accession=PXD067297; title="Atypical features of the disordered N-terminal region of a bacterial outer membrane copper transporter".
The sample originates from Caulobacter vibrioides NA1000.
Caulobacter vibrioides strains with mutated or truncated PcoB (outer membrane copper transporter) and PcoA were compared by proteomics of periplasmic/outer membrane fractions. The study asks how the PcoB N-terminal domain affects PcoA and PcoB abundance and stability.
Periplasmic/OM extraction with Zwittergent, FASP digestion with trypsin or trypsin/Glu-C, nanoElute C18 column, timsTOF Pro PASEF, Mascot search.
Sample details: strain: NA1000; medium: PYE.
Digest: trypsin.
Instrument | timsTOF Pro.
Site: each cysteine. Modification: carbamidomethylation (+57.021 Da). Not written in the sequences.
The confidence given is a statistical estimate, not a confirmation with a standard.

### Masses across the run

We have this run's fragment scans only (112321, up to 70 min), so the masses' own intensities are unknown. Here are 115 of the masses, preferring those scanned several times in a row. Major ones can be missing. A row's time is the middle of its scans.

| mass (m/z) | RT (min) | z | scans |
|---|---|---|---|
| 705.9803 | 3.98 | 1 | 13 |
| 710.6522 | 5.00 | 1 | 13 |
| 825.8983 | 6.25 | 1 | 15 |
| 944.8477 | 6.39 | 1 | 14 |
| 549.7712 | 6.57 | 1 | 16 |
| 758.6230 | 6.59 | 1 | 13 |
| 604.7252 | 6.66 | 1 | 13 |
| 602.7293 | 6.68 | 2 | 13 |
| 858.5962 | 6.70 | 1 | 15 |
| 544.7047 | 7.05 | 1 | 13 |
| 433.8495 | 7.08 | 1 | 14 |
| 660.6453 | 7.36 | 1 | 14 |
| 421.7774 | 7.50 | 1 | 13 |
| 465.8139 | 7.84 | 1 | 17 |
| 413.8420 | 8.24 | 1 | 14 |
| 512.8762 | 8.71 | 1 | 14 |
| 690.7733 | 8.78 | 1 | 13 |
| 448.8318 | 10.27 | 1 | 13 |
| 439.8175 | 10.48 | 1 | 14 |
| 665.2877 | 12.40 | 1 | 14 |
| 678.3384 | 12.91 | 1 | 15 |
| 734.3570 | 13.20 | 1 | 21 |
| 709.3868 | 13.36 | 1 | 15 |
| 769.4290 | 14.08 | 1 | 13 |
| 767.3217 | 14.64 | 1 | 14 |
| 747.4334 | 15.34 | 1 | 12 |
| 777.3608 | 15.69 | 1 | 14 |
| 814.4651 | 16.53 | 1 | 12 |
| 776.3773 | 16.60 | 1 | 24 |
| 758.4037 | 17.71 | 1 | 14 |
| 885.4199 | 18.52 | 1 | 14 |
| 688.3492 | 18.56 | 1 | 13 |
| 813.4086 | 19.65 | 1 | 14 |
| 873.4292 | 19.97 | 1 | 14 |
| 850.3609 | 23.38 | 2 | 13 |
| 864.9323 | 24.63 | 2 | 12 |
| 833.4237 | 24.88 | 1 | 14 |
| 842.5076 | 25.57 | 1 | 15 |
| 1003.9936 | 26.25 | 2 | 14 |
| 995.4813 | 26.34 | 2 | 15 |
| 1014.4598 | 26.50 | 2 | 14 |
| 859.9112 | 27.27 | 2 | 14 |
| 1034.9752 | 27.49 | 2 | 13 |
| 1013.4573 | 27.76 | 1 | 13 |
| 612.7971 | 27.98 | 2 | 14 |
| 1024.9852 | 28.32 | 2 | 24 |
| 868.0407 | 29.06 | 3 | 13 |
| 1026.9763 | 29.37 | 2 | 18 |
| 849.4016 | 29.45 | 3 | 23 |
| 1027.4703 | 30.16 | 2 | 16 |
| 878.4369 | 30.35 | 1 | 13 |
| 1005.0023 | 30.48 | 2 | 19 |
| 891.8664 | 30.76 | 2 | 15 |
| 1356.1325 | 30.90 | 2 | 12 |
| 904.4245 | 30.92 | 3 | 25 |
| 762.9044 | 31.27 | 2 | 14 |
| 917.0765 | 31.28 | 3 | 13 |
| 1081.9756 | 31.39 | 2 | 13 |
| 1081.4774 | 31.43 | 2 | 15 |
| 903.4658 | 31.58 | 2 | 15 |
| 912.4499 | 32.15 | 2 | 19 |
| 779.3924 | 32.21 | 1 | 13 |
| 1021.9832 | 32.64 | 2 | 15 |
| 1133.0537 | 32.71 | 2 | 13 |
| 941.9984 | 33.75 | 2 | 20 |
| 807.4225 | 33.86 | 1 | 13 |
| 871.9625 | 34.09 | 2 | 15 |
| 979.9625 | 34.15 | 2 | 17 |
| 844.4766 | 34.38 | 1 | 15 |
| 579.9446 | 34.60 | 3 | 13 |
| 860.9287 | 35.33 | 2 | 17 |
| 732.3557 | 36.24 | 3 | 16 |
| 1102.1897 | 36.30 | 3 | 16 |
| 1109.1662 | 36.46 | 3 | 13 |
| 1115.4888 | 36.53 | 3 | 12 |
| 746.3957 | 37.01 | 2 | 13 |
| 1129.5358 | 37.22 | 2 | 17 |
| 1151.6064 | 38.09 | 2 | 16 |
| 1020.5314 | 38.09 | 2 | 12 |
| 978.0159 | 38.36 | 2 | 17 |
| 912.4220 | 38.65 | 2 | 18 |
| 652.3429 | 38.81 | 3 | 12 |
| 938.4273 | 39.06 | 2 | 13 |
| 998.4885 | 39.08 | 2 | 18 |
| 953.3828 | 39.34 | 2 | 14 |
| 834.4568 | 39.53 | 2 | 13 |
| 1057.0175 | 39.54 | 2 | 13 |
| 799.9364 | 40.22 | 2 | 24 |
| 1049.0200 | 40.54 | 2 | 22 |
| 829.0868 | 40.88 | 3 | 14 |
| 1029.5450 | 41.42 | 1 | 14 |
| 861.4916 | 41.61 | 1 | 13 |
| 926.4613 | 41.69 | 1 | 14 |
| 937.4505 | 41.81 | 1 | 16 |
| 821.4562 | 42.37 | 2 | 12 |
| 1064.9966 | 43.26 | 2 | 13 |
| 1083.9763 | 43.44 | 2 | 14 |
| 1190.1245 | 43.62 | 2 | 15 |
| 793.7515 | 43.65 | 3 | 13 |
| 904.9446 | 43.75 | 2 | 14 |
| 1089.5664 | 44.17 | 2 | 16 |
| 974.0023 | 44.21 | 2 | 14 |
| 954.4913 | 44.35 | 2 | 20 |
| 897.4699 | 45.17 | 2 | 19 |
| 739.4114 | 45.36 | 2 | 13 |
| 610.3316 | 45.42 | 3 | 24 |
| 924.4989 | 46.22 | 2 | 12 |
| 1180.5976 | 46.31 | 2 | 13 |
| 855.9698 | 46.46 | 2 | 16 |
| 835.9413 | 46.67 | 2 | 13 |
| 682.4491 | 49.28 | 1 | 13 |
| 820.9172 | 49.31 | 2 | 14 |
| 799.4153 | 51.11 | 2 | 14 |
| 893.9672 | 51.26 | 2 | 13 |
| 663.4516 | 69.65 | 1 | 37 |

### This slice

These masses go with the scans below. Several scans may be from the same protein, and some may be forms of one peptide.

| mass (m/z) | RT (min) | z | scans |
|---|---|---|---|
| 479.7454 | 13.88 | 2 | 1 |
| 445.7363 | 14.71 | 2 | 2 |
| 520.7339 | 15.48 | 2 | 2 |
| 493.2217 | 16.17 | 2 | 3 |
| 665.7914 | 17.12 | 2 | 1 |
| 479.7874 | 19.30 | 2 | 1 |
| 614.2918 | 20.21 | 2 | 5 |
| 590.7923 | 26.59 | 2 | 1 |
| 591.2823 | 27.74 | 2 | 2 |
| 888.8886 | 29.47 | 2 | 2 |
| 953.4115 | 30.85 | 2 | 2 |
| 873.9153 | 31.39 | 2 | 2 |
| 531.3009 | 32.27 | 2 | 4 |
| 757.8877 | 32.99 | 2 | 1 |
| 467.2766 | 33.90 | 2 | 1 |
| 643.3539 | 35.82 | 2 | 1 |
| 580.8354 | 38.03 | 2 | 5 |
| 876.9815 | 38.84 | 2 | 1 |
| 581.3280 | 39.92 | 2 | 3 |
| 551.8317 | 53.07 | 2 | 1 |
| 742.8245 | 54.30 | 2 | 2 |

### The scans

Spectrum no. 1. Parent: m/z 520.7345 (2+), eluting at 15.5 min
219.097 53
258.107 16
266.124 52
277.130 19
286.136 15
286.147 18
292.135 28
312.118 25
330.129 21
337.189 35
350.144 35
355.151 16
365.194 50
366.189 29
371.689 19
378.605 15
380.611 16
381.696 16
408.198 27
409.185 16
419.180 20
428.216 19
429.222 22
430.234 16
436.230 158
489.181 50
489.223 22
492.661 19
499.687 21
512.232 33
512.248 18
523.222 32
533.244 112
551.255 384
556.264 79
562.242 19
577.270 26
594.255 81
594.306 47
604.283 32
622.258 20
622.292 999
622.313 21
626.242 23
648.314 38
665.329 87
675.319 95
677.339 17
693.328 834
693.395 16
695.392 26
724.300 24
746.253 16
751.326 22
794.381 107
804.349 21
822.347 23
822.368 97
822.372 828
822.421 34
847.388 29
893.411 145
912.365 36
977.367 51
Peak assignments: y2 219.097 | y4 419.180 | b3 266.124 | b4 365.194 | b5 436.230 | b6 551.255 | b7 622.292 | b8 693.328 | b9 822.372 | b10 893.411 | y3-H2O 330.129 | b6-H2O 533.244 | b7-H2O 604.283 | b8-H2O 675.319 | a9 794.381 | internal-ADA 258.107
Peptide matches:
1) HGAVADAAEAE (very strong)

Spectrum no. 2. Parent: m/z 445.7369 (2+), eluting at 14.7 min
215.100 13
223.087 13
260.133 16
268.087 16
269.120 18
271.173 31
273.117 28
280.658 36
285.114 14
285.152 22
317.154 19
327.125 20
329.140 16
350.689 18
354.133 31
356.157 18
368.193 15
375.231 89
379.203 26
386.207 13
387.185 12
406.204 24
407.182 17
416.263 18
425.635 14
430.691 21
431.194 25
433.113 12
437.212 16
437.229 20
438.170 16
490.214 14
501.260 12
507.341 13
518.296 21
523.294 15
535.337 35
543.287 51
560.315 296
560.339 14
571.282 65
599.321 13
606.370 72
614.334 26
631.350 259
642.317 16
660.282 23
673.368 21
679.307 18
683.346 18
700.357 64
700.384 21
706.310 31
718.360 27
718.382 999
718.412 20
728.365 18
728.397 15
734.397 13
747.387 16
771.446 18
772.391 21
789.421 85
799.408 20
Peak assignments: y3 375.231 | y5 560.315 | y5²⁺ 280.658 | y6 631.350 | y7 718.382 | y8 789.421 | y2-NH3 271.173 | y5-NH3 543.287 | y6-NH3 614.334 | y7-H2O 700.384 | y7-H2O²⁺ 350.689 | y8-NH3 772.391 | y8-H2O²⁺ 386.207 | precursor-NH3²⁺ 437.229 | internal-SAN 273.117
Peptide matches:
1) TASANASLR (very strong)

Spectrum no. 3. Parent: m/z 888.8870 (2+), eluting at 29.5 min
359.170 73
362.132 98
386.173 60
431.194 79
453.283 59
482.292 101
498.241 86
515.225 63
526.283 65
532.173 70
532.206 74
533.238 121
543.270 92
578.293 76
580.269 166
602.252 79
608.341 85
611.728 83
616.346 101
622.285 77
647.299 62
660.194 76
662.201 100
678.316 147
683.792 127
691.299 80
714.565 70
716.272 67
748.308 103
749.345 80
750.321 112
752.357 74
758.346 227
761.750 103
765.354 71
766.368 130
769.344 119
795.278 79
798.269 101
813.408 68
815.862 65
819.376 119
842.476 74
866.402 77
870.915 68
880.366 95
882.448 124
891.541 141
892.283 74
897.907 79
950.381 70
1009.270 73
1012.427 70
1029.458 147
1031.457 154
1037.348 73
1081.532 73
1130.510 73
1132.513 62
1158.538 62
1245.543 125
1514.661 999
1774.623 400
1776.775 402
Peak assignments: y4 580.269 | y6 765.354 | y7 866.402 | y8 1029.458 | y8²⁺ 515.225 | y9 1130.510 | y10 1245.543 | y13 1514.661 | b4 431.194 | b7 748.308 | b9 1012.427 | y5-NH3 691.299 | precursor-NH3²⁺ 880.366 | precursor 1776.775
Peptide matches:
1) FDPATDTYTGQFEER (very strong)

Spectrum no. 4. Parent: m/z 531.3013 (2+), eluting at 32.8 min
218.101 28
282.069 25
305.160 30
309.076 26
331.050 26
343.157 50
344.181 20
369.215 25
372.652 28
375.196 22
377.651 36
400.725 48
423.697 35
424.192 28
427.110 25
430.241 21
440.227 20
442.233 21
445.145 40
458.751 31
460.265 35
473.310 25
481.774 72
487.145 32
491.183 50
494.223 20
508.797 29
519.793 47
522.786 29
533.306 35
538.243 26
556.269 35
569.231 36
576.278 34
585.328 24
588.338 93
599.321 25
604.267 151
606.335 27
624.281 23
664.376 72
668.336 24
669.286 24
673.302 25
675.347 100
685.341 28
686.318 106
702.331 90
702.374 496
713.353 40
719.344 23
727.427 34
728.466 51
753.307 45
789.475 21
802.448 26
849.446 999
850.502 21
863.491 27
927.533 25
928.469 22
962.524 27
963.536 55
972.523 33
Peak assignments: y4 473.310 | y5 588.338 | y6 702.374 | y7 849.446 | y8 962.524 | y8²⁺ 481.774 | b6-H2O 685.341 | b6-NH3 686.318 | precursor-NH3²⁺ 522.786 | internal-DNLV 442.233
Peptide matches:
1) VIFNDNLVK (very strong)

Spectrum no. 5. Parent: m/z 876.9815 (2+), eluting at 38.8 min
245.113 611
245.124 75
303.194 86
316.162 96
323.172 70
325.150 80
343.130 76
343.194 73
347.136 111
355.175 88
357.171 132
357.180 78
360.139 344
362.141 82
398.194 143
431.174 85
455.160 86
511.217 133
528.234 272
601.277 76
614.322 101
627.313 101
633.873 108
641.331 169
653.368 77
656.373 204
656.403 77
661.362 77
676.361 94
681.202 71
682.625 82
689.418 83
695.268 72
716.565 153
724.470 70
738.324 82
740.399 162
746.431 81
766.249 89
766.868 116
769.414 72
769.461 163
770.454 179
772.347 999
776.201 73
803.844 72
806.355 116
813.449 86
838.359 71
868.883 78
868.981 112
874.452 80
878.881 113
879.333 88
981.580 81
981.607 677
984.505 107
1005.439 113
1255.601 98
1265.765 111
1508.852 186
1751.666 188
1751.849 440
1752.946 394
Peak assignments: y2 245.113 | y3 360.139 | y4 431.174 | y6 601.277 | y8 772.347 | y10 984.505 | b7 656.373 | b8 769.461 | b10 981.607 | b13 1265.765 | b16 1508.852 | b14-NH3²⁺ 653.368 | precursor 1752.946
Peptide matches:
1) AGSVNKVILVGNLGADPE (strong)

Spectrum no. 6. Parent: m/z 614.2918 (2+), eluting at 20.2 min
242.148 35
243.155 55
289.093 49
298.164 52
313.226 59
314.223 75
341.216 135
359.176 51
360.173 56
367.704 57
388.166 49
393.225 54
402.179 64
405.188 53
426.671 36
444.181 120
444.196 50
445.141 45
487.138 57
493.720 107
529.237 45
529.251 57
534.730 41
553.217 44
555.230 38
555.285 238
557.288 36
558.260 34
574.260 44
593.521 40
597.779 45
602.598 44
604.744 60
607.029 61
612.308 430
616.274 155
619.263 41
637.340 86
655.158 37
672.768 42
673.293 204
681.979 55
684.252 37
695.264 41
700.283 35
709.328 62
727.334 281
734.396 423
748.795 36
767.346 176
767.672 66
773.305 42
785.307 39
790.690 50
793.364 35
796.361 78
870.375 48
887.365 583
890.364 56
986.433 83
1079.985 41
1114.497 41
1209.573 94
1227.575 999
Peak assignments: y5 555.285 | y6 612.308 | y7 727.334 | y8 887.365 | y8²⁺ 444.181 | y9 986.433 | y9²⁺ 493.720 | y10²⁺ 529.237 | y11 1114.497 | b3 242.148 | b4 341.216 | b6 616.274 | b7 673.293 | y7-H2O 709.328 | precursor 1227.575 | internal-GAVC 388.166
Peptide matches:
1) LGAVCDGPPGER (very strong)

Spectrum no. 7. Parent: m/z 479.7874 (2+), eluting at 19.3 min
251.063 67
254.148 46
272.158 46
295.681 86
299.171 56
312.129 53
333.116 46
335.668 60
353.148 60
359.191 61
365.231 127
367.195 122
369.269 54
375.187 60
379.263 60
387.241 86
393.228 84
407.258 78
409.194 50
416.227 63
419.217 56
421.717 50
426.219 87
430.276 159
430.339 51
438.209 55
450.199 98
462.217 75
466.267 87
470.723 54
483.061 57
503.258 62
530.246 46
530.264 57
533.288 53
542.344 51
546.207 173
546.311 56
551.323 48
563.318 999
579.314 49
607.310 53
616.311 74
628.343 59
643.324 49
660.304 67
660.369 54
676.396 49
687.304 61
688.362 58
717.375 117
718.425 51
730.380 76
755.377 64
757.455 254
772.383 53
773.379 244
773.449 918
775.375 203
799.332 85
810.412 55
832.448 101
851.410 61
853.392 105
Peak assignments: y3 367.195 | y4 466.267 | y5 563.318 | y6 676.396 | y7 773.449
Peptide matches:
1) GKPLPVYGK (very strong)

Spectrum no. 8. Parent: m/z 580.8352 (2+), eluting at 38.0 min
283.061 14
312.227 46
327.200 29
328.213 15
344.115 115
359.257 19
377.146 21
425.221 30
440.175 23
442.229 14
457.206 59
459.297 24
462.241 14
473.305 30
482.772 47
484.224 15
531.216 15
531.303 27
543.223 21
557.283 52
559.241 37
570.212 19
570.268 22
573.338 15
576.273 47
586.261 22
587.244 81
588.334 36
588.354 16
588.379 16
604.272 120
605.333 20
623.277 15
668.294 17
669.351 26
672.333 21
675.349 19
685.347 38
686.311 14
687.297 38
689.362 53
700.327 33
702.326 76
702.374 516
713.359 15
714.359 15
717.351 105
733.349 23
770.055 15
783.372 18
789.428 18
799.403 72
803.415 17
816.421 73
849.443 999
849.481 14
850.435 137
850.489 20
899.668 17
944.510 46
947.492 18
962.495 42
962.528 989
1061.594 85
Compared with scan 4, this peptide measures about 99.07 Da heavier. Recurring here: scan 4's y4, y5, y6, y7 and y8. Shifted by that mass, divided by the ion's charge: scan 4's y8²⁺ to 531.303 (y9²⁺ here).
Peak assignments: y4 473.305 | y5 588.334 | y6 702.374 | y7 849.443 | y7²⁺ 425.221 | y8 962.528 | y9 1061.594 | y9²⁺ 531.303 | b3 312.227 | b4 459.297 | b5 573.338 | y6-NH3 685.347 | y8-H2O 944.510 | internal-NLV 327.200 | internal-FND 377.146 | internal-DNLV 442.229
Peptide matches:
1) VVIFNDNLVK (very strong)

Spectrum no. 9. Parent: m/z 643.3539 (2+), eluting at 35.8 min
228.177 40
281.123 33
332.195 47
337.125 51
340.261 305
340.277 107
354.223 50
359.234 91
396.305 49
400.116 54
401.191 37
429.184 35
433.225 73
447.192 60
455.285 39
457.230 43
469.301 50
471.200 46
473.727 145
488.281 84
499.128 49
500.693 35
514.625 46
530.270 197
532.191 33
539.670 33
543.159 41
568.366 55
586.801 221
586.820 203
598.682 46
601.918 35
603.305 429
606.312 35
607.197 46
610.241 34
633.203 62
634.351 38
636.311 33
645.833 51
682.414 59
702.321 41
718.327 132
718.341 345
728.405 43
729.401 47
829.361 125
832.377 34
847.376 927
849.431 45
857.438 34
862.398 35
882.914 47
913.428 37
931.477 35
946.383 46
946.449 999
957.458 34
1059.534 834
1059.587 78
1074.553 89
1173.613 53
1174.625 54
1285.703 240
Peak assignments: y3 359.234 | y4 488.281 | y5 603.305 | y6 718.341 | y7 847.376 | y8 946.449 | y8²⁺ 473.727 | y9 1059.534 | y9²⁺ 530.270 | y10²⁺ 586.820 | b3 340.261 | b5 568.366 | y7-H2O 829.361 | precursor-H2O²⁺ 634.351 | precursor 1285.703 | internal-LLVE 455.285 | internal-LVED 457.230
Peptide matches:
1) ILLVEDDEAIR (very strong)

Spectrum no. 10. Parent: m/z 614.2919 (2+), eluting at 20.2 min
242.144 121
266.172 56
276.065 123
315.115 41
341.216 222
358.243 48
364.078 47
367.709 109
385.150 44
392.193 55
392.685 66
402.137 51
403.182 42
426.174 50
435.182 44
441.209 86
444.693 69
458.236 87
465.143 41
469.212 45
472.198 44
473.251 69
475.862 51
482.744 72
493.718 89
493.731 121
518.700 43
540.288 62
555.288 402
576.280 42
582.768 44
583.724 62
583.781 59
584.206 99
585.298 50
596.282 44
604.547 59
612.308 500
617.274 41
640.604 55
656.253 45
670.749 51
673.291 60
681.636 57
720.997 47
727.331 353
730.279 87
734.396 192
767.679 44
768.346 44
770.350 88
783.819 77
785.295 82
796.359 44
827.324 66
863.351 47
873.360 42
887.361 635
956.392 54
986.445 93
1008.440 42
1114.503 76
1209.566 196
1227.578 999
The same precursor as scan 6 and at about the same time. The peaks in common include scan 6's b7, y5, y6, y7, y8, y9, y9²⁺ and y11.
Peak assignments: y4 458.236 | y5 555.288 | y6 612.308 | y7 727.331 | y8 887.361 | y9 986.445 | y9²⁺ 493.718 | y11 1114.503 | b4 341.216 | b7 673.291 | b8 770.350 | y4-NH3 441.209 | y8-H2O²⁺ 435.182 | precursor 1227.578
Peptide matches:
1) LGAVCDGPPGER (very strong)

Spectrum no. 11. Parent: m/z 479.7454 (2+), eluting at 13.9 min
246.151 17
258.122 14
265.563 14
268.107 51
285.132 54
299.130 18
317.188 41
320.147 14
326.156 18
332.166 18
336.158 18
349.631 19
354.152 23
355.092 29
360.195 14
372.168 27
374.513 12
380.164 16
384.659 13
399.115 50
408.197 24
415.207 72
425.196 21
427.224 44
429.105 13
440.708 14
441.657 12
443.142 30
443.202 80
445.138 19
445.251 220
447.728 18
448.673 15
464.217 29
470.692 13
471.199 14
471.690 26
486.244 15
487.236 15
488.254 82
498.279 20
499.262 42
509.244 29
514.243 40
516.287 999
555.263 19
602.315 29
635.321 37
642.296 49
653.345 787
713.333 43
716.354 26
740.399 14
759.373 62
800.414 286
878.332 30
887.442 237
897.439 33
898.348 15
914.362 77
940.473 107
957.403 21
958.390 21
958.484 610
Peak assignments: y4 445.251 | y5 516.287 | y6 653.345 | y7 800.414 | y8 887.442 | b4 443.202 | b5 514.243 | b6 642.296 | b7 713.333 | y5-NH3 499.262 | b4-H2O 425.196 | a4 415.207 | a5 486.244 | precursor 958.484 | internal-FH 285.132 | internal-SFH-H2O 354.152 | internal-SFH 372.168 | internal-HAQA 408.197
Peptide matches:
1) ASFHAQAAR (very strong)

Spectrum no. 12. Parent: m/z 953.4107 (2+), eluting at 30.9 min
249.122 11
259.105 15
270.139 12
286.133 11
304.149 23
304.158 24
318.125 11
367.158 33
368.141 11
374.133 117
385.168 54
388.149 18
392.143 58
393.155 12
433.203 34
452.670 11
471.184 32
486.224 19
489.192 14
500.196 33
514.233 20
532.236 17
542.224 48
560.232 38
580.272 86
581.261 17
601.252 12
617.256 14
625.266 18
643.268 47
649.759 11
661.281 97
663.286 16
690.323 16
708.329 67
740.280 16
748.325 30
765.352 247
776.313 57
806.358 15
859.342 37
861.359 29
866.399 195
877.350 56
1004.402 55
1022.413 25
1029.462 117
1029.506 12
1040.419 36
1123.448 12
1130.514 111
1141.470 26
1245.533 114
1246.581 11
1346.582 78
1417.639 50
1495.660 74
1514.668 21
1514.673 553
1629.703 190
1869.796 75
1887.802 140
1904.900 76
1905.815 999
Compared with scan 3, this peptide measures about 129.05 Da heavier. Shared peaks include that scan's y4, y6, y7, y8, y9, y10 and y13. Shifted by that mass: that scan's b4 to 560.232 (b5 here), b7 to 877.350 (b8 here), b9 to 1141.470 (b10 here).
Peak assignments: y2 304.158 | y3 433.203 | y4 580.272 | y5 708.329 | y6 765.352 | y7 866.399 | y8 1029.462 | y9 1130.514 | y10 1245.533 | y11 1346.582 | y13 1514.673 | y14 1629.703 | b3 392.143 | b4 489.192 | b5 560.232 | b6 661.281 | b7 776.313 | b8 877.350 | b9 1040.419 | b10 1141.470 | y5-H2O 690.323 | y6-NH3 748.325 | y14-H2O²⁺ 806.358 | b2-H2O 259.105 | b3-H2O 374.133 | b4-H2O 471.184 | b5-H2O 542.224 | b6-H2O 643.268 | b8-H2O 859.342 | b9-H2O 1022.413 | b10-H2O 1123.448 | a2 249.122 | a5 532.236 | precursor 1905.815 | internal-DPAT 385.168
Peptide matches:
1) EFDPATDTYTGQFEER (very strong)

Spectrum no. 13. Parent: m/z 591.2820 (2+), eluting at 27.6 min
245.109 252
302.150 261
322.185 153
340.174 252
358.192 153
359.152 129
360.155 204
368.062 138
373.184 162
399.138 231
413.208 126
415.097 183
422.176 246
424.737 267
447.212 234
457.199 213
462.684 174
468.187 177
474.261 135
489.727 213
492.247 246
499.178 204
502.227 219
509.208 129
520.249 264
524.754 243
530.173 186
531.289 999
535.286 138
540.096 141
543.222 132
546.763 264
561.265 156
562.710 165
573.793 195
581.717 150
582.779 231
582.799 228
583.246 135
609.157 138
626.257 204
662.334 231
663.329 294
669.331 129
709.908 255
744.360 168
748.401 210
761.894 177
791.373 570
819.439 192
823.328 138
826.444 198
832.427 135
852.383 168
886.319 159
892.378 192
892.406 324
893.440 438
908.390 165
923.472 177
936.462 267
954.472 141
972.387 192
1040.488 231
Peak assignments: y4 474.261 | y5 531.289 | y6 662.334 | y7 791.373 | y8 892.406 | b5 520.249 | b9 908.390 | y10-H2O²⁺ 546.763 | b4-H2O 373.184 | b5-H2O 502.227 | a5 492.247 | precursor-NH3²⁺ 582.779 | internal-FTQ(+0.98)M 509.208
Peptide matches:
1) AAFTQ(+0.98)MGEAVR (very strong)

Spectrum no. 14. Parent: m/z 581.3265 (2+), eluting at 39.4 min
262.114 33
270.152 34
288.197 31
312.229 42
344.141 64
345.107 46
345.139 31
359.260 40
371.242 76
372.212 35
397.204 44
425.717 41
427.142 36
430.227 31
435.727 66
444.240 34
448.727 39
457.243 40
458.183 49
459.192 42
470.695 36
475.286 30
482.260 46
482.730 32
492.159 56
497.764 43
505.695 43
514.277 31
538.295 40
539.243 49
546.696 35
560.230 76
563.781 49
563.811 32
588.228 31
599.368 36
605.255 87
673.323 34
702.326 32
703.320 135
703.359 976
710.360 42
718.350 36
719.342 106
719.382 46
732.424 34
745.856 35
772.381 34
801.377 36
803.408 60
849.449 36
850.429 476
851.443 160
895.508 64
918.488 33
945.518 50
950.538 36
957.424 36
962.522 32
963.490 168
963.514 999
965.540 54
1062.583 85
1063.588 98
Against scan 8, the neutral mass is about 0.98 Da heavier. The peaks in common include that scan's b3. Moved by the same mass, divided by the ion's charge: scan 8's y6 to 703.359, y7 to 850.429, y7²⁺ to 425.717, y8 to 963.514, y9 to 1062.583.
Peak assignments: y3 359.260 | y6 703.359 | y7 850.429 | y7²⁺ 425.717 | y8 963.514 | y8²⁺ 482.260 | y9 1062.583 | b3 312.229 | y8-H2O 945.518 | internal-NDN(+0.98) 345.107 | y9 13C 1063.588
Peptide matches:
1) VVIFNDN(+0.98)LVK (weak)
2) VVIFN(+0.98)DNLVK (very weak)

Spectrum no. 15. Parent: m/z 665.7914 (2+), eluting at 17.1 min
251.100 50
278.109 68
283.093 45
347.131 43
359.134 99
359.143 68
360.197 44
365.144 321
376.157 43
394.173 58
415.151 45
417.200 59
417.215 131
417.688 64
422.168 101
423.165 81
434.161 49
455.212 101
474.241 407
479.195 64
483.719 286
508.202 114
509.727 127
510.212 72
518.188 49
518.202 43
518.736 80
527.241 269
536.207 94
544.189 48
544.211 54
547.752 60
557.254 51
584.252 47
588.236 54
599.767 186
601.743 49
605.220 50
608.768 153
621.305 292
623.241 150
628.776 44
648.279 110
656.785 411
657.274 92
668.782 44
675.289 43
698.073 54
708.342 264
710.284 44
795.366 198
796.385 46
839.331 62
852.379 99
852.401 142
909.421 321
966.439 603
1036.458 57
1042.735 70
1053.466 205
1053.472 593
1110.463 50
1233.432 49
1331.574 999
Peak assignments: y3 360.197 | y4 417.215 | y5 474.241 | y6 621.305 | y7 708.342 | y8 795.366 | y9 852.401 | y10 909.421 | y10²⁺ 455.212 | y11 966.439 | y11²⁺ 483.719 | y12 1053.472 | y12²⁺ 527.241 | y13²⁺ 608.768 | b3 278.109 | b4 365.144 | b5 422.168 | b6 479.195 | b7 536.207 | b8 623.241 | b9 710.284 | y9-H2O²⁺ 417.688 | y12-NH3 1036.458 | y12-NH3²⁺ 518.736 | y13-H2O²⁺ 599.767 | y14-NH3²⁺ 628.776 | b4-H2O 347.131 | b7-H2O 518.202 | b8-H2O 605.220 | b10-H2O 839.331 | a5 394.173 | precursor-H2O²⁺ 656.785 | precursor-NH3²⁺ 657.274 | internal-YS 251.100
Peptide matches:
1) GGYSGGGSSFGGGQR (very strong)

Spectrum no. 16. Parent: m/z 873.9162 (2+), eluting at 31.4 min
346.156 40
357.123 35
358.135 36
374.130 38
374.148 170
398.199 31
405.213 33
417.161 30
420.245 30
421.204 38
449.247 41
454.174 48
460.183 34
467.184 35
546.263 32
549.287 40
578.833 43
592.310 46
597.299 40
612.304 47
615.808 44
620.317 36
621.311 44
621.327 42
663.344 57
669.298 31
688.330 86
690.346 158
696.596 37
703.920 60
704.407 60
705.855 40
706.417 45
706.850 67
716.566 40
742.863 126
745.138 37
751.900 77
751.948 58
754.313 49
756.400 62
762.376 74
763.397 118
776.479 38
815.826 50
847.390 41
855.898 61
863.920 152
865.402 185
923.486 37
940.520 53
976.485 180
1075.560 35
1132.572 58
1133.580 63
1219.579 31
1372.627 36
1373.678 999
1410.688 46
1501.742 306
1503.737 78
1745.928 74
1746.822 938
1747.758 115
Peak assignments: y5 549.287 | y6 620.317 | y10 976.485 | y11 1075.560 | y12 1132.572 | y15 1373.678 | y16 1501.742 | b3 374.148 | y16-NH3²⁺ 742.863 | b3-NH3 357.123 | b4-NH3 454.174 | b8-NH3 754.313 | a3 346.156 | precursor-NH3²⁺ 865.402 | precursor 1746.822 | internal-PGSGV 398.199 | y12 13C 1133.580
Peptide matches:
1) MNQPGSGVDVAAATAAMR (strong)

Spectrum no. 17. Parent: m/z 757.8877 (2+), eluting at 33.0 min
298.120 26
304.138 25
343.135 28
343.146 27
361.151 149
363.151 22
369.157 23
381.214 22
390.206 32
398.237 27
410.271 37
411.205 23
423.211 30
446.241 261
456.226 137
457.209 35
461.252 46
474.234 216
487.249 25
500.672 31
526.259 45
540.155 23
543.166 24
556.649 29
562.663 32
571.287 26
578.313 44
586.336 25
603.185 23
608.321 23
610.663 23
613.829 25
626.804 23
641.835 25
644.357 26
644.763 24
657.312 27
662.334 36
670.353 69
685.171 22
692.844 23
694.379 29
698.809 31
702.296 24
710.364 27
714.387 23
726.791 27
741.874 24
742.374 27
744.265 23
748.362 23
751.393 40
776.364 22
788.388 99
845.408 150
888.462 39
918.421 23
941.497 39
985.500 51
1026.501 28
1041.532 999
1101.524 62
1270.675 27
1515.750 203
Peak assignments: y4 390.206 | y8 788.388 | y9 845.408 | y9²⁺ 423.211 | y11 1041.532 | y14²⁺ 641.835 | b3 304.138 | b4 361.151 | b5 474.234 | b6 571.287 | b7 670.353 | b4-H2O 343.146 | b5-H2O 456.226 | a5 446.241
Peptide matches:
1) TMAGLPVGPSVDTGGR (very strong)

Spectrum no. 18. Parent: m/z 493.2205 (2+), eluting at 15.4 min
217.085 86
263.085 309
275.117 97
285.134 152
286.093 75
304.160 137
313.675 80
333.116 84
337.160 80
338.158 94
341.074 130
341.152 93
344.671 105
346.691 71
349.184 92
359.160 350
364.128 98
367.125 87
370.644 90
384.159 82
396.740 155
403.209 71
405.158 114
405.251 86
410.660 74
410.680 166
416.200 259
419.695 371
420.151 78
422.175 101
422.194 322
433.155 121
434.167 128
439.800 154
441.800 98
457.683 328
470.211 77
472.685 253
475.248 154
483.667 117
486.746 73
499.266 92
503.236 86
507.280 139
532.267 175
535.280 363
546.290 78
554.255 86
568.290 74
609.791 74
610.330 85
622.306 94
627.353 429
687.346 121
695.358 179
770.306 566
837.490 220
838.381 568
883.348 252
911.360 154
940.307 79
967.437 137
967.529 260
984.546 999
Peak assignments: y2 263.085 | y3 364.128 | b2 285.134 | b3 422.194 | b4 535.280 | b5 622.306 | b7 838.381 | b7²⁺ 419.695 | y4-H2O 433.155 | y7-H2O²⁺ 410.680 | a4 507.280
Peptide matches:
1) FHHISTDE (strong)

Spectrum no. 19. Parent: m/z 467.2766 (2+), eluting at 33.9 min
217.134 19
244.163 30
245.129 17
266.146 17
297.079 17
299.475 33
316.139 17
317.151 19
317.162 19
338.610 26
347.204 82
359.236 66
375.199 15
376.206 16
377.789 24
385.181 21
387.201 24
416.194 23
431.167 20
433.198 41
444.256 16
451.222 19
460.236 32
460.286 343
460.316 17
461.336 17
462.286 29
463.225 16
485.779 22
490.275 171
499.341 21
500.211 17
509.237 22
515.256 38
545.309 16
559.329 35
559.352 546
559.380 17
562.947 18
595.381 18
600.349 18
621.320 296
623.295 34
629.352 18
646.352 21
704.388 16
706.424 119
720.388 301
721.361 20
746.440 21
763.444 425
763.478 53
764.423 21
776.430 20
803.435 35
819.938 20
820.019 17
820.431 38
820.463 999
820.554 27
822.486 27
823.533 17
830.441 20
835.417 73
Peak assignments: y3 359.236 | y4 460.286 | y5 559.352 | y6 706.424 | y7 763.444 | y8 820.463 | b4 375.199 | b7 646.352 | y8-NH3 803.435 | a4 347.204
Peptide matches:
1) LGGFVTAIR (very strong)

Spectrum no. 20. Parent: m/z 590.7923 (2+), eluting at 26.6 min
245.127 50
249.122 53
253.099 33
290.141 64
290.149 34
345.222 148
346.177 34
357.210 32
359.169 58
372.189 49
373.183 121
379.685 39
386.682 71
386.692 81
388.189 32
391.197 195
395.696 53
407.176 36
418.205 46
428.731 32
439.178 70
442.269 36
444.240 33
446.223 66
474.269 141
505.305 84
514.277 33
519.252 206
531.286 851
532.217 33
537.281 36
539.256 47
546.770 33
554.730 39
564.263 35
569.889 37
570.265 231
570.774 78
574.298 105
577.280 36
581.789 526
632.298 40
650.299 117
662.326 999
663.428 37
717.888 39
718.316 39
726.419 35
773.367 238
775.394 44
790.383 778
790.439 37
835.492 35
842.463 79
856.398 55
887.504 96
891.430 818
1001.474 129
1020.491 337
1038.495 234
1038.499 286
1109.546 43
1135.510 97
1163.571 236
Against scan 13, this peptide measures about 0.98 Da lighter. The peaks in common include scan 13's y4, y5 and y6. Shifted by that mass: that scan's y7 to 790.383, y8 to 891.430.
Peak assignments: y3 345.222 | y4 474.269 | y5 531.286 | y6 662.326 | y7 790.383 | y7²⁺ 395.696 | y8 891.430 | y8²⁺ 446.223 | y9 1038.499 | y10 1109.546 | b3 290.149 | b4 391.197 | b5 519.252 | b6 650.299 | y7-NH3 773.367 | y7-H2O²⁺ 386.692 | y9-H2O 1020.491 | b4-H2O 373.183 | precursor-H2O²⁺ 581.789 | internal-FT 249.122
Peptide matches:
1) AAFTQMGEAVR (very strong)

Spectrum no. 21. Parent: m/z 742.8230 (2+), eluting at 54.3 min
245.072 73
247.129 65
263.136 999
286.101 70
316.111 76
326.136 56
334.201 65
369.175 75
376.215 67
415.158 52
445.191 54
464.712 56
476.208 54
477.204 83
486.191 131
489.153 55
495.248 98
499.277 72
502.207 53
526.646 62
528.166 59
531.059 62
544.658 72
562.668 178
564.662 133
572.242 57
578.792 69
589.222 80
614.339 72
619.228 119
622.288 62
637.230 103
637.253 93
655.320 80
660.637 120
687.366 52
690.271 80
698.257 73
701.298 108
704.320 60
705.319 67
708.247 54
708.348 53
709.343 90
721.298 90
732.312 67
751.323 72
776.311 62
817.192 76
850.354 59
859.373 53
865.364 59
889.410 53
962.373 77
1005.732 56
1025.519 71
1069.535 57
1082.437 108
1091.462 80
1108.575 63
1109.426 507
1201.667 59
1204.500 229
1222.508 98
Peak assignments: y2 263.136 | b6 637.253 | b8 865.364 | b10 1109.426 | b11 1222.508 | b6-H2O 619.228 | b7-H2O 732.312 | b9-H2O 962.373 | b11-H2O 1204.500
Peptide matches:
1) ESFSADLDDEIPF (strong)

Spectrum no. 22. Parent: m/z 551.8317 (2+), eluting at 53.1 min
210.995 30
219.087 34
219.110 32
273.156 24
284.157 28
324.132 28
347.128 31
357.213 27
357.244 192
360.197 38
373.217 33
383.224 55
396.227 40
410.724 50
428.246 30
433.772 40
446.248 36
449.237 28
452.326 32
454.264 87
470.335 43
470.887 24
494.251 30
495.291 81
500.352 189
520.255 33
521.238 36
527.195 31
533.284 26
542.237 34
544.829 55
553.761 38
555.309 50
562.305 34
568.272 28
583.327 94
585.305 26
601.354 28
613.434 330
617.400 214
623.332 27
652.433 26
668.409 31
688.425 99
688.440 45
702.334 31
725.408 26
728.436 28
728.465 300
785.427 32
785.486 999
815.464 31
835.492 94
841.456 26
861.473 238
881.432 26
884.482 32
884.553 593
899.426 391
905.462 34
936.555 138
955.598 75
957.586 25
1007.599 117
Peak assignments: y4 500.352 | y5 613.434 | y6 728.465 | y7 785.486 | y8 884.553 | y9 955.598 | b2 219.110 | b8 815.464 | y8-H2O²⁺ 433.772 | b6-H2O 585.305
Peptide matches:
1) FAVGDILVLR (very strong)

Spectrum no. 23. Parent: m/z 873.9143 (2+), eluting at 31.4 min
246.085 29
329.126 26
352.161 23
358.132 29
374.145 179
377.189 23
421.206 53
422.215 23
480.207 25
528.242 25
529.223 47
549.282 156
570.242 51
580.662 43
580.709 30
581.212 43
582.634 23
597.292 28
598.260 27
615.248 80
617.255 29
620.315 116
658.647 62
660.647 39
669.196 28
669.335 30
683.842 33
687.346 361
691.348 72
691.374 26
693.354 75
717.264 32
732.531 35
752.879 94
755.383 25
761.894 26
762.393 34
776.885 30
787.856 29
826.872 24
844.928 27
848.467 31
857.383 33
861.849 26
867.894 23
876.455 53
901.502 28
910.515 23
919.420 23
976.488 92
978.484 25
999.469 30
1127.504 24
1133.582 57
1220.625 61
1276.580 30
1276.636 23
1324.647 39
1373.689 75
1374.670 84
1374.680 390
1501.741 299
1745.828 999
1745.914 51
The same precursor as scan 16 and at about the same time. Shared peaks include scan 16's b3, y5, y6, y10, y15 and y16.
Peak assignments: y3 377.189 | y5 549.282 | y6 620.315 | y7 691.348 | y8 762.393 | y10 976.488 | y14 1276.636 | y15 1373.689 | y15²⁺ 687.346 | y16 1501.741 | b3 374.145 | b6 615.248 | b12 1127.504
Peptide matches:
1) MNQPGSGVDVAAATAAMR (very strong)

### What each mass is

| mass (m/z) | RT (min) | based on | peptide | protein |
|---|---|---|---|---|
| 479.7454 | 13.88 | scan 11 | ASFHAQAAR | ASC-1 homology domain protein (A0A0H3C5L6) |
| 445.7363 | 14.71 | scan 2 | TASANASLR | ASC-1 homology domain protein (A0A0H3C5L6) |
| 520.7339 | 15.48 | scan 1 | HGAVADAAEAE | ASC-1 homology domain protein (A0A0H3C5L6) |
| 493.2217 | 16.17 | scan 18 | FHHISTDE | rfbB |
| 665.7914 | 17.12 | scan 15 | GGYSGGGSSFGGGQR | ssb |
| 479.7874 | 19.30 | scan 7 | GKPLPVYGK | rfbB |
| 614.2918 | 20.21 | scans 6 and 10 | LGAVCDGPPGER | Glyoxalase family protein (A0A0H3C5B2) |
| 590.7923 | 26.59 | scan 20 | AAFTQMGEAVR | Polyketide cyclase-dehydrase/lipid transport protein (A0A0H3C5J0) |
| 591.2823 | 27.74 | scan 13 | AAFTQ(+0.98)MGEAVR | Polyketide cyclase-dehydrase/lipid transport protein (A0A0H3C5J0) |
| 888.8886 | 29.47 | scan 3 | FDPATDTYTGQFEER | ASC-1 homology domain protein (A0A0H3C5L6) |
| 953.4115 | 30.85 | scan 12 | EFDPATDTYTGQFEER | ASC-1 homology domain protein (A0A0H3C5L6) |
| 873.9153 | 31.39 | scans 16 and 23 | MNQPGSGVDVAAATAAMR | Conserved hypothetical membrane protein (A0A0H3C6I9) |
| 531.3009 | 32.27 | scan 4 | VIFNDNLVK | ssb |
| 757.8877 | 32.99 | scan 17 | TMAGLPVGPSVDTGGR | L-lysine 6-oxidase (A0A0H3C436) |
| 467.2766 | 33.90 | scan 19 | LGGFVTAIR | Polyketide cyclase-dehydrase/lipid transport protein (A0A0H3C5J0) |
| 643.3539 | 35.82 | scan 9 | ILLVEDDEAIR | Two-component receiver domain protein (A0A0H3C5W1) |
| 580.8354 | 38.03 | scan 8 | VVIFNDNLVK | ssb |
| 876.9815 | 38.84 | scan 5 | AGSVNKVILVGNLGADPE | ssb |
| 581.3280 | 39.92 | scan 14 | VVIFNDN(+0.98)LVK (site uncertain) | ssb |
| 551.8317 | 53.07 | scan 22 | FAVGDILVLR | ASC-1 homology domain protein (A0A0H3C5L6) |
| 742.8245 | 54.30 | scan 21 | ESFSADLDDEIPF | ssb |

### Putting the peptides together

- Scans 1, 2, 3, 11, 12 and 22: 6 peptides of ASC-1 homology domain protein (CCNA_00804, A0A0H3C5L6). These scans cover residues 32-57, 106-114 and 137-156 of its 161 residues.
- Scans 4, 5, 8, 14, 15 and 21: 5 peptides of Single-stranded DNA-binding protein (ssb, Q9A894). These scans cover residues 2-19, 57-66, 133-147 and 155-167 of its 167 residues.
- Scans 7 and 18: 2 peptides of dTDP-glucose 4,6-dehydratase (rfbB, A0A0H3CDX1). These scans cover residues 133-140 and 214-222 of its 356 residues.
- Scans 13, 19 and 20: 2 peptides of Polyketide cyclase-dehydrase/lipid transport protein (CCNA_00493, A0A0H3C5J0). These scans cover residues 82-90 and 128-138 of its 153 residues.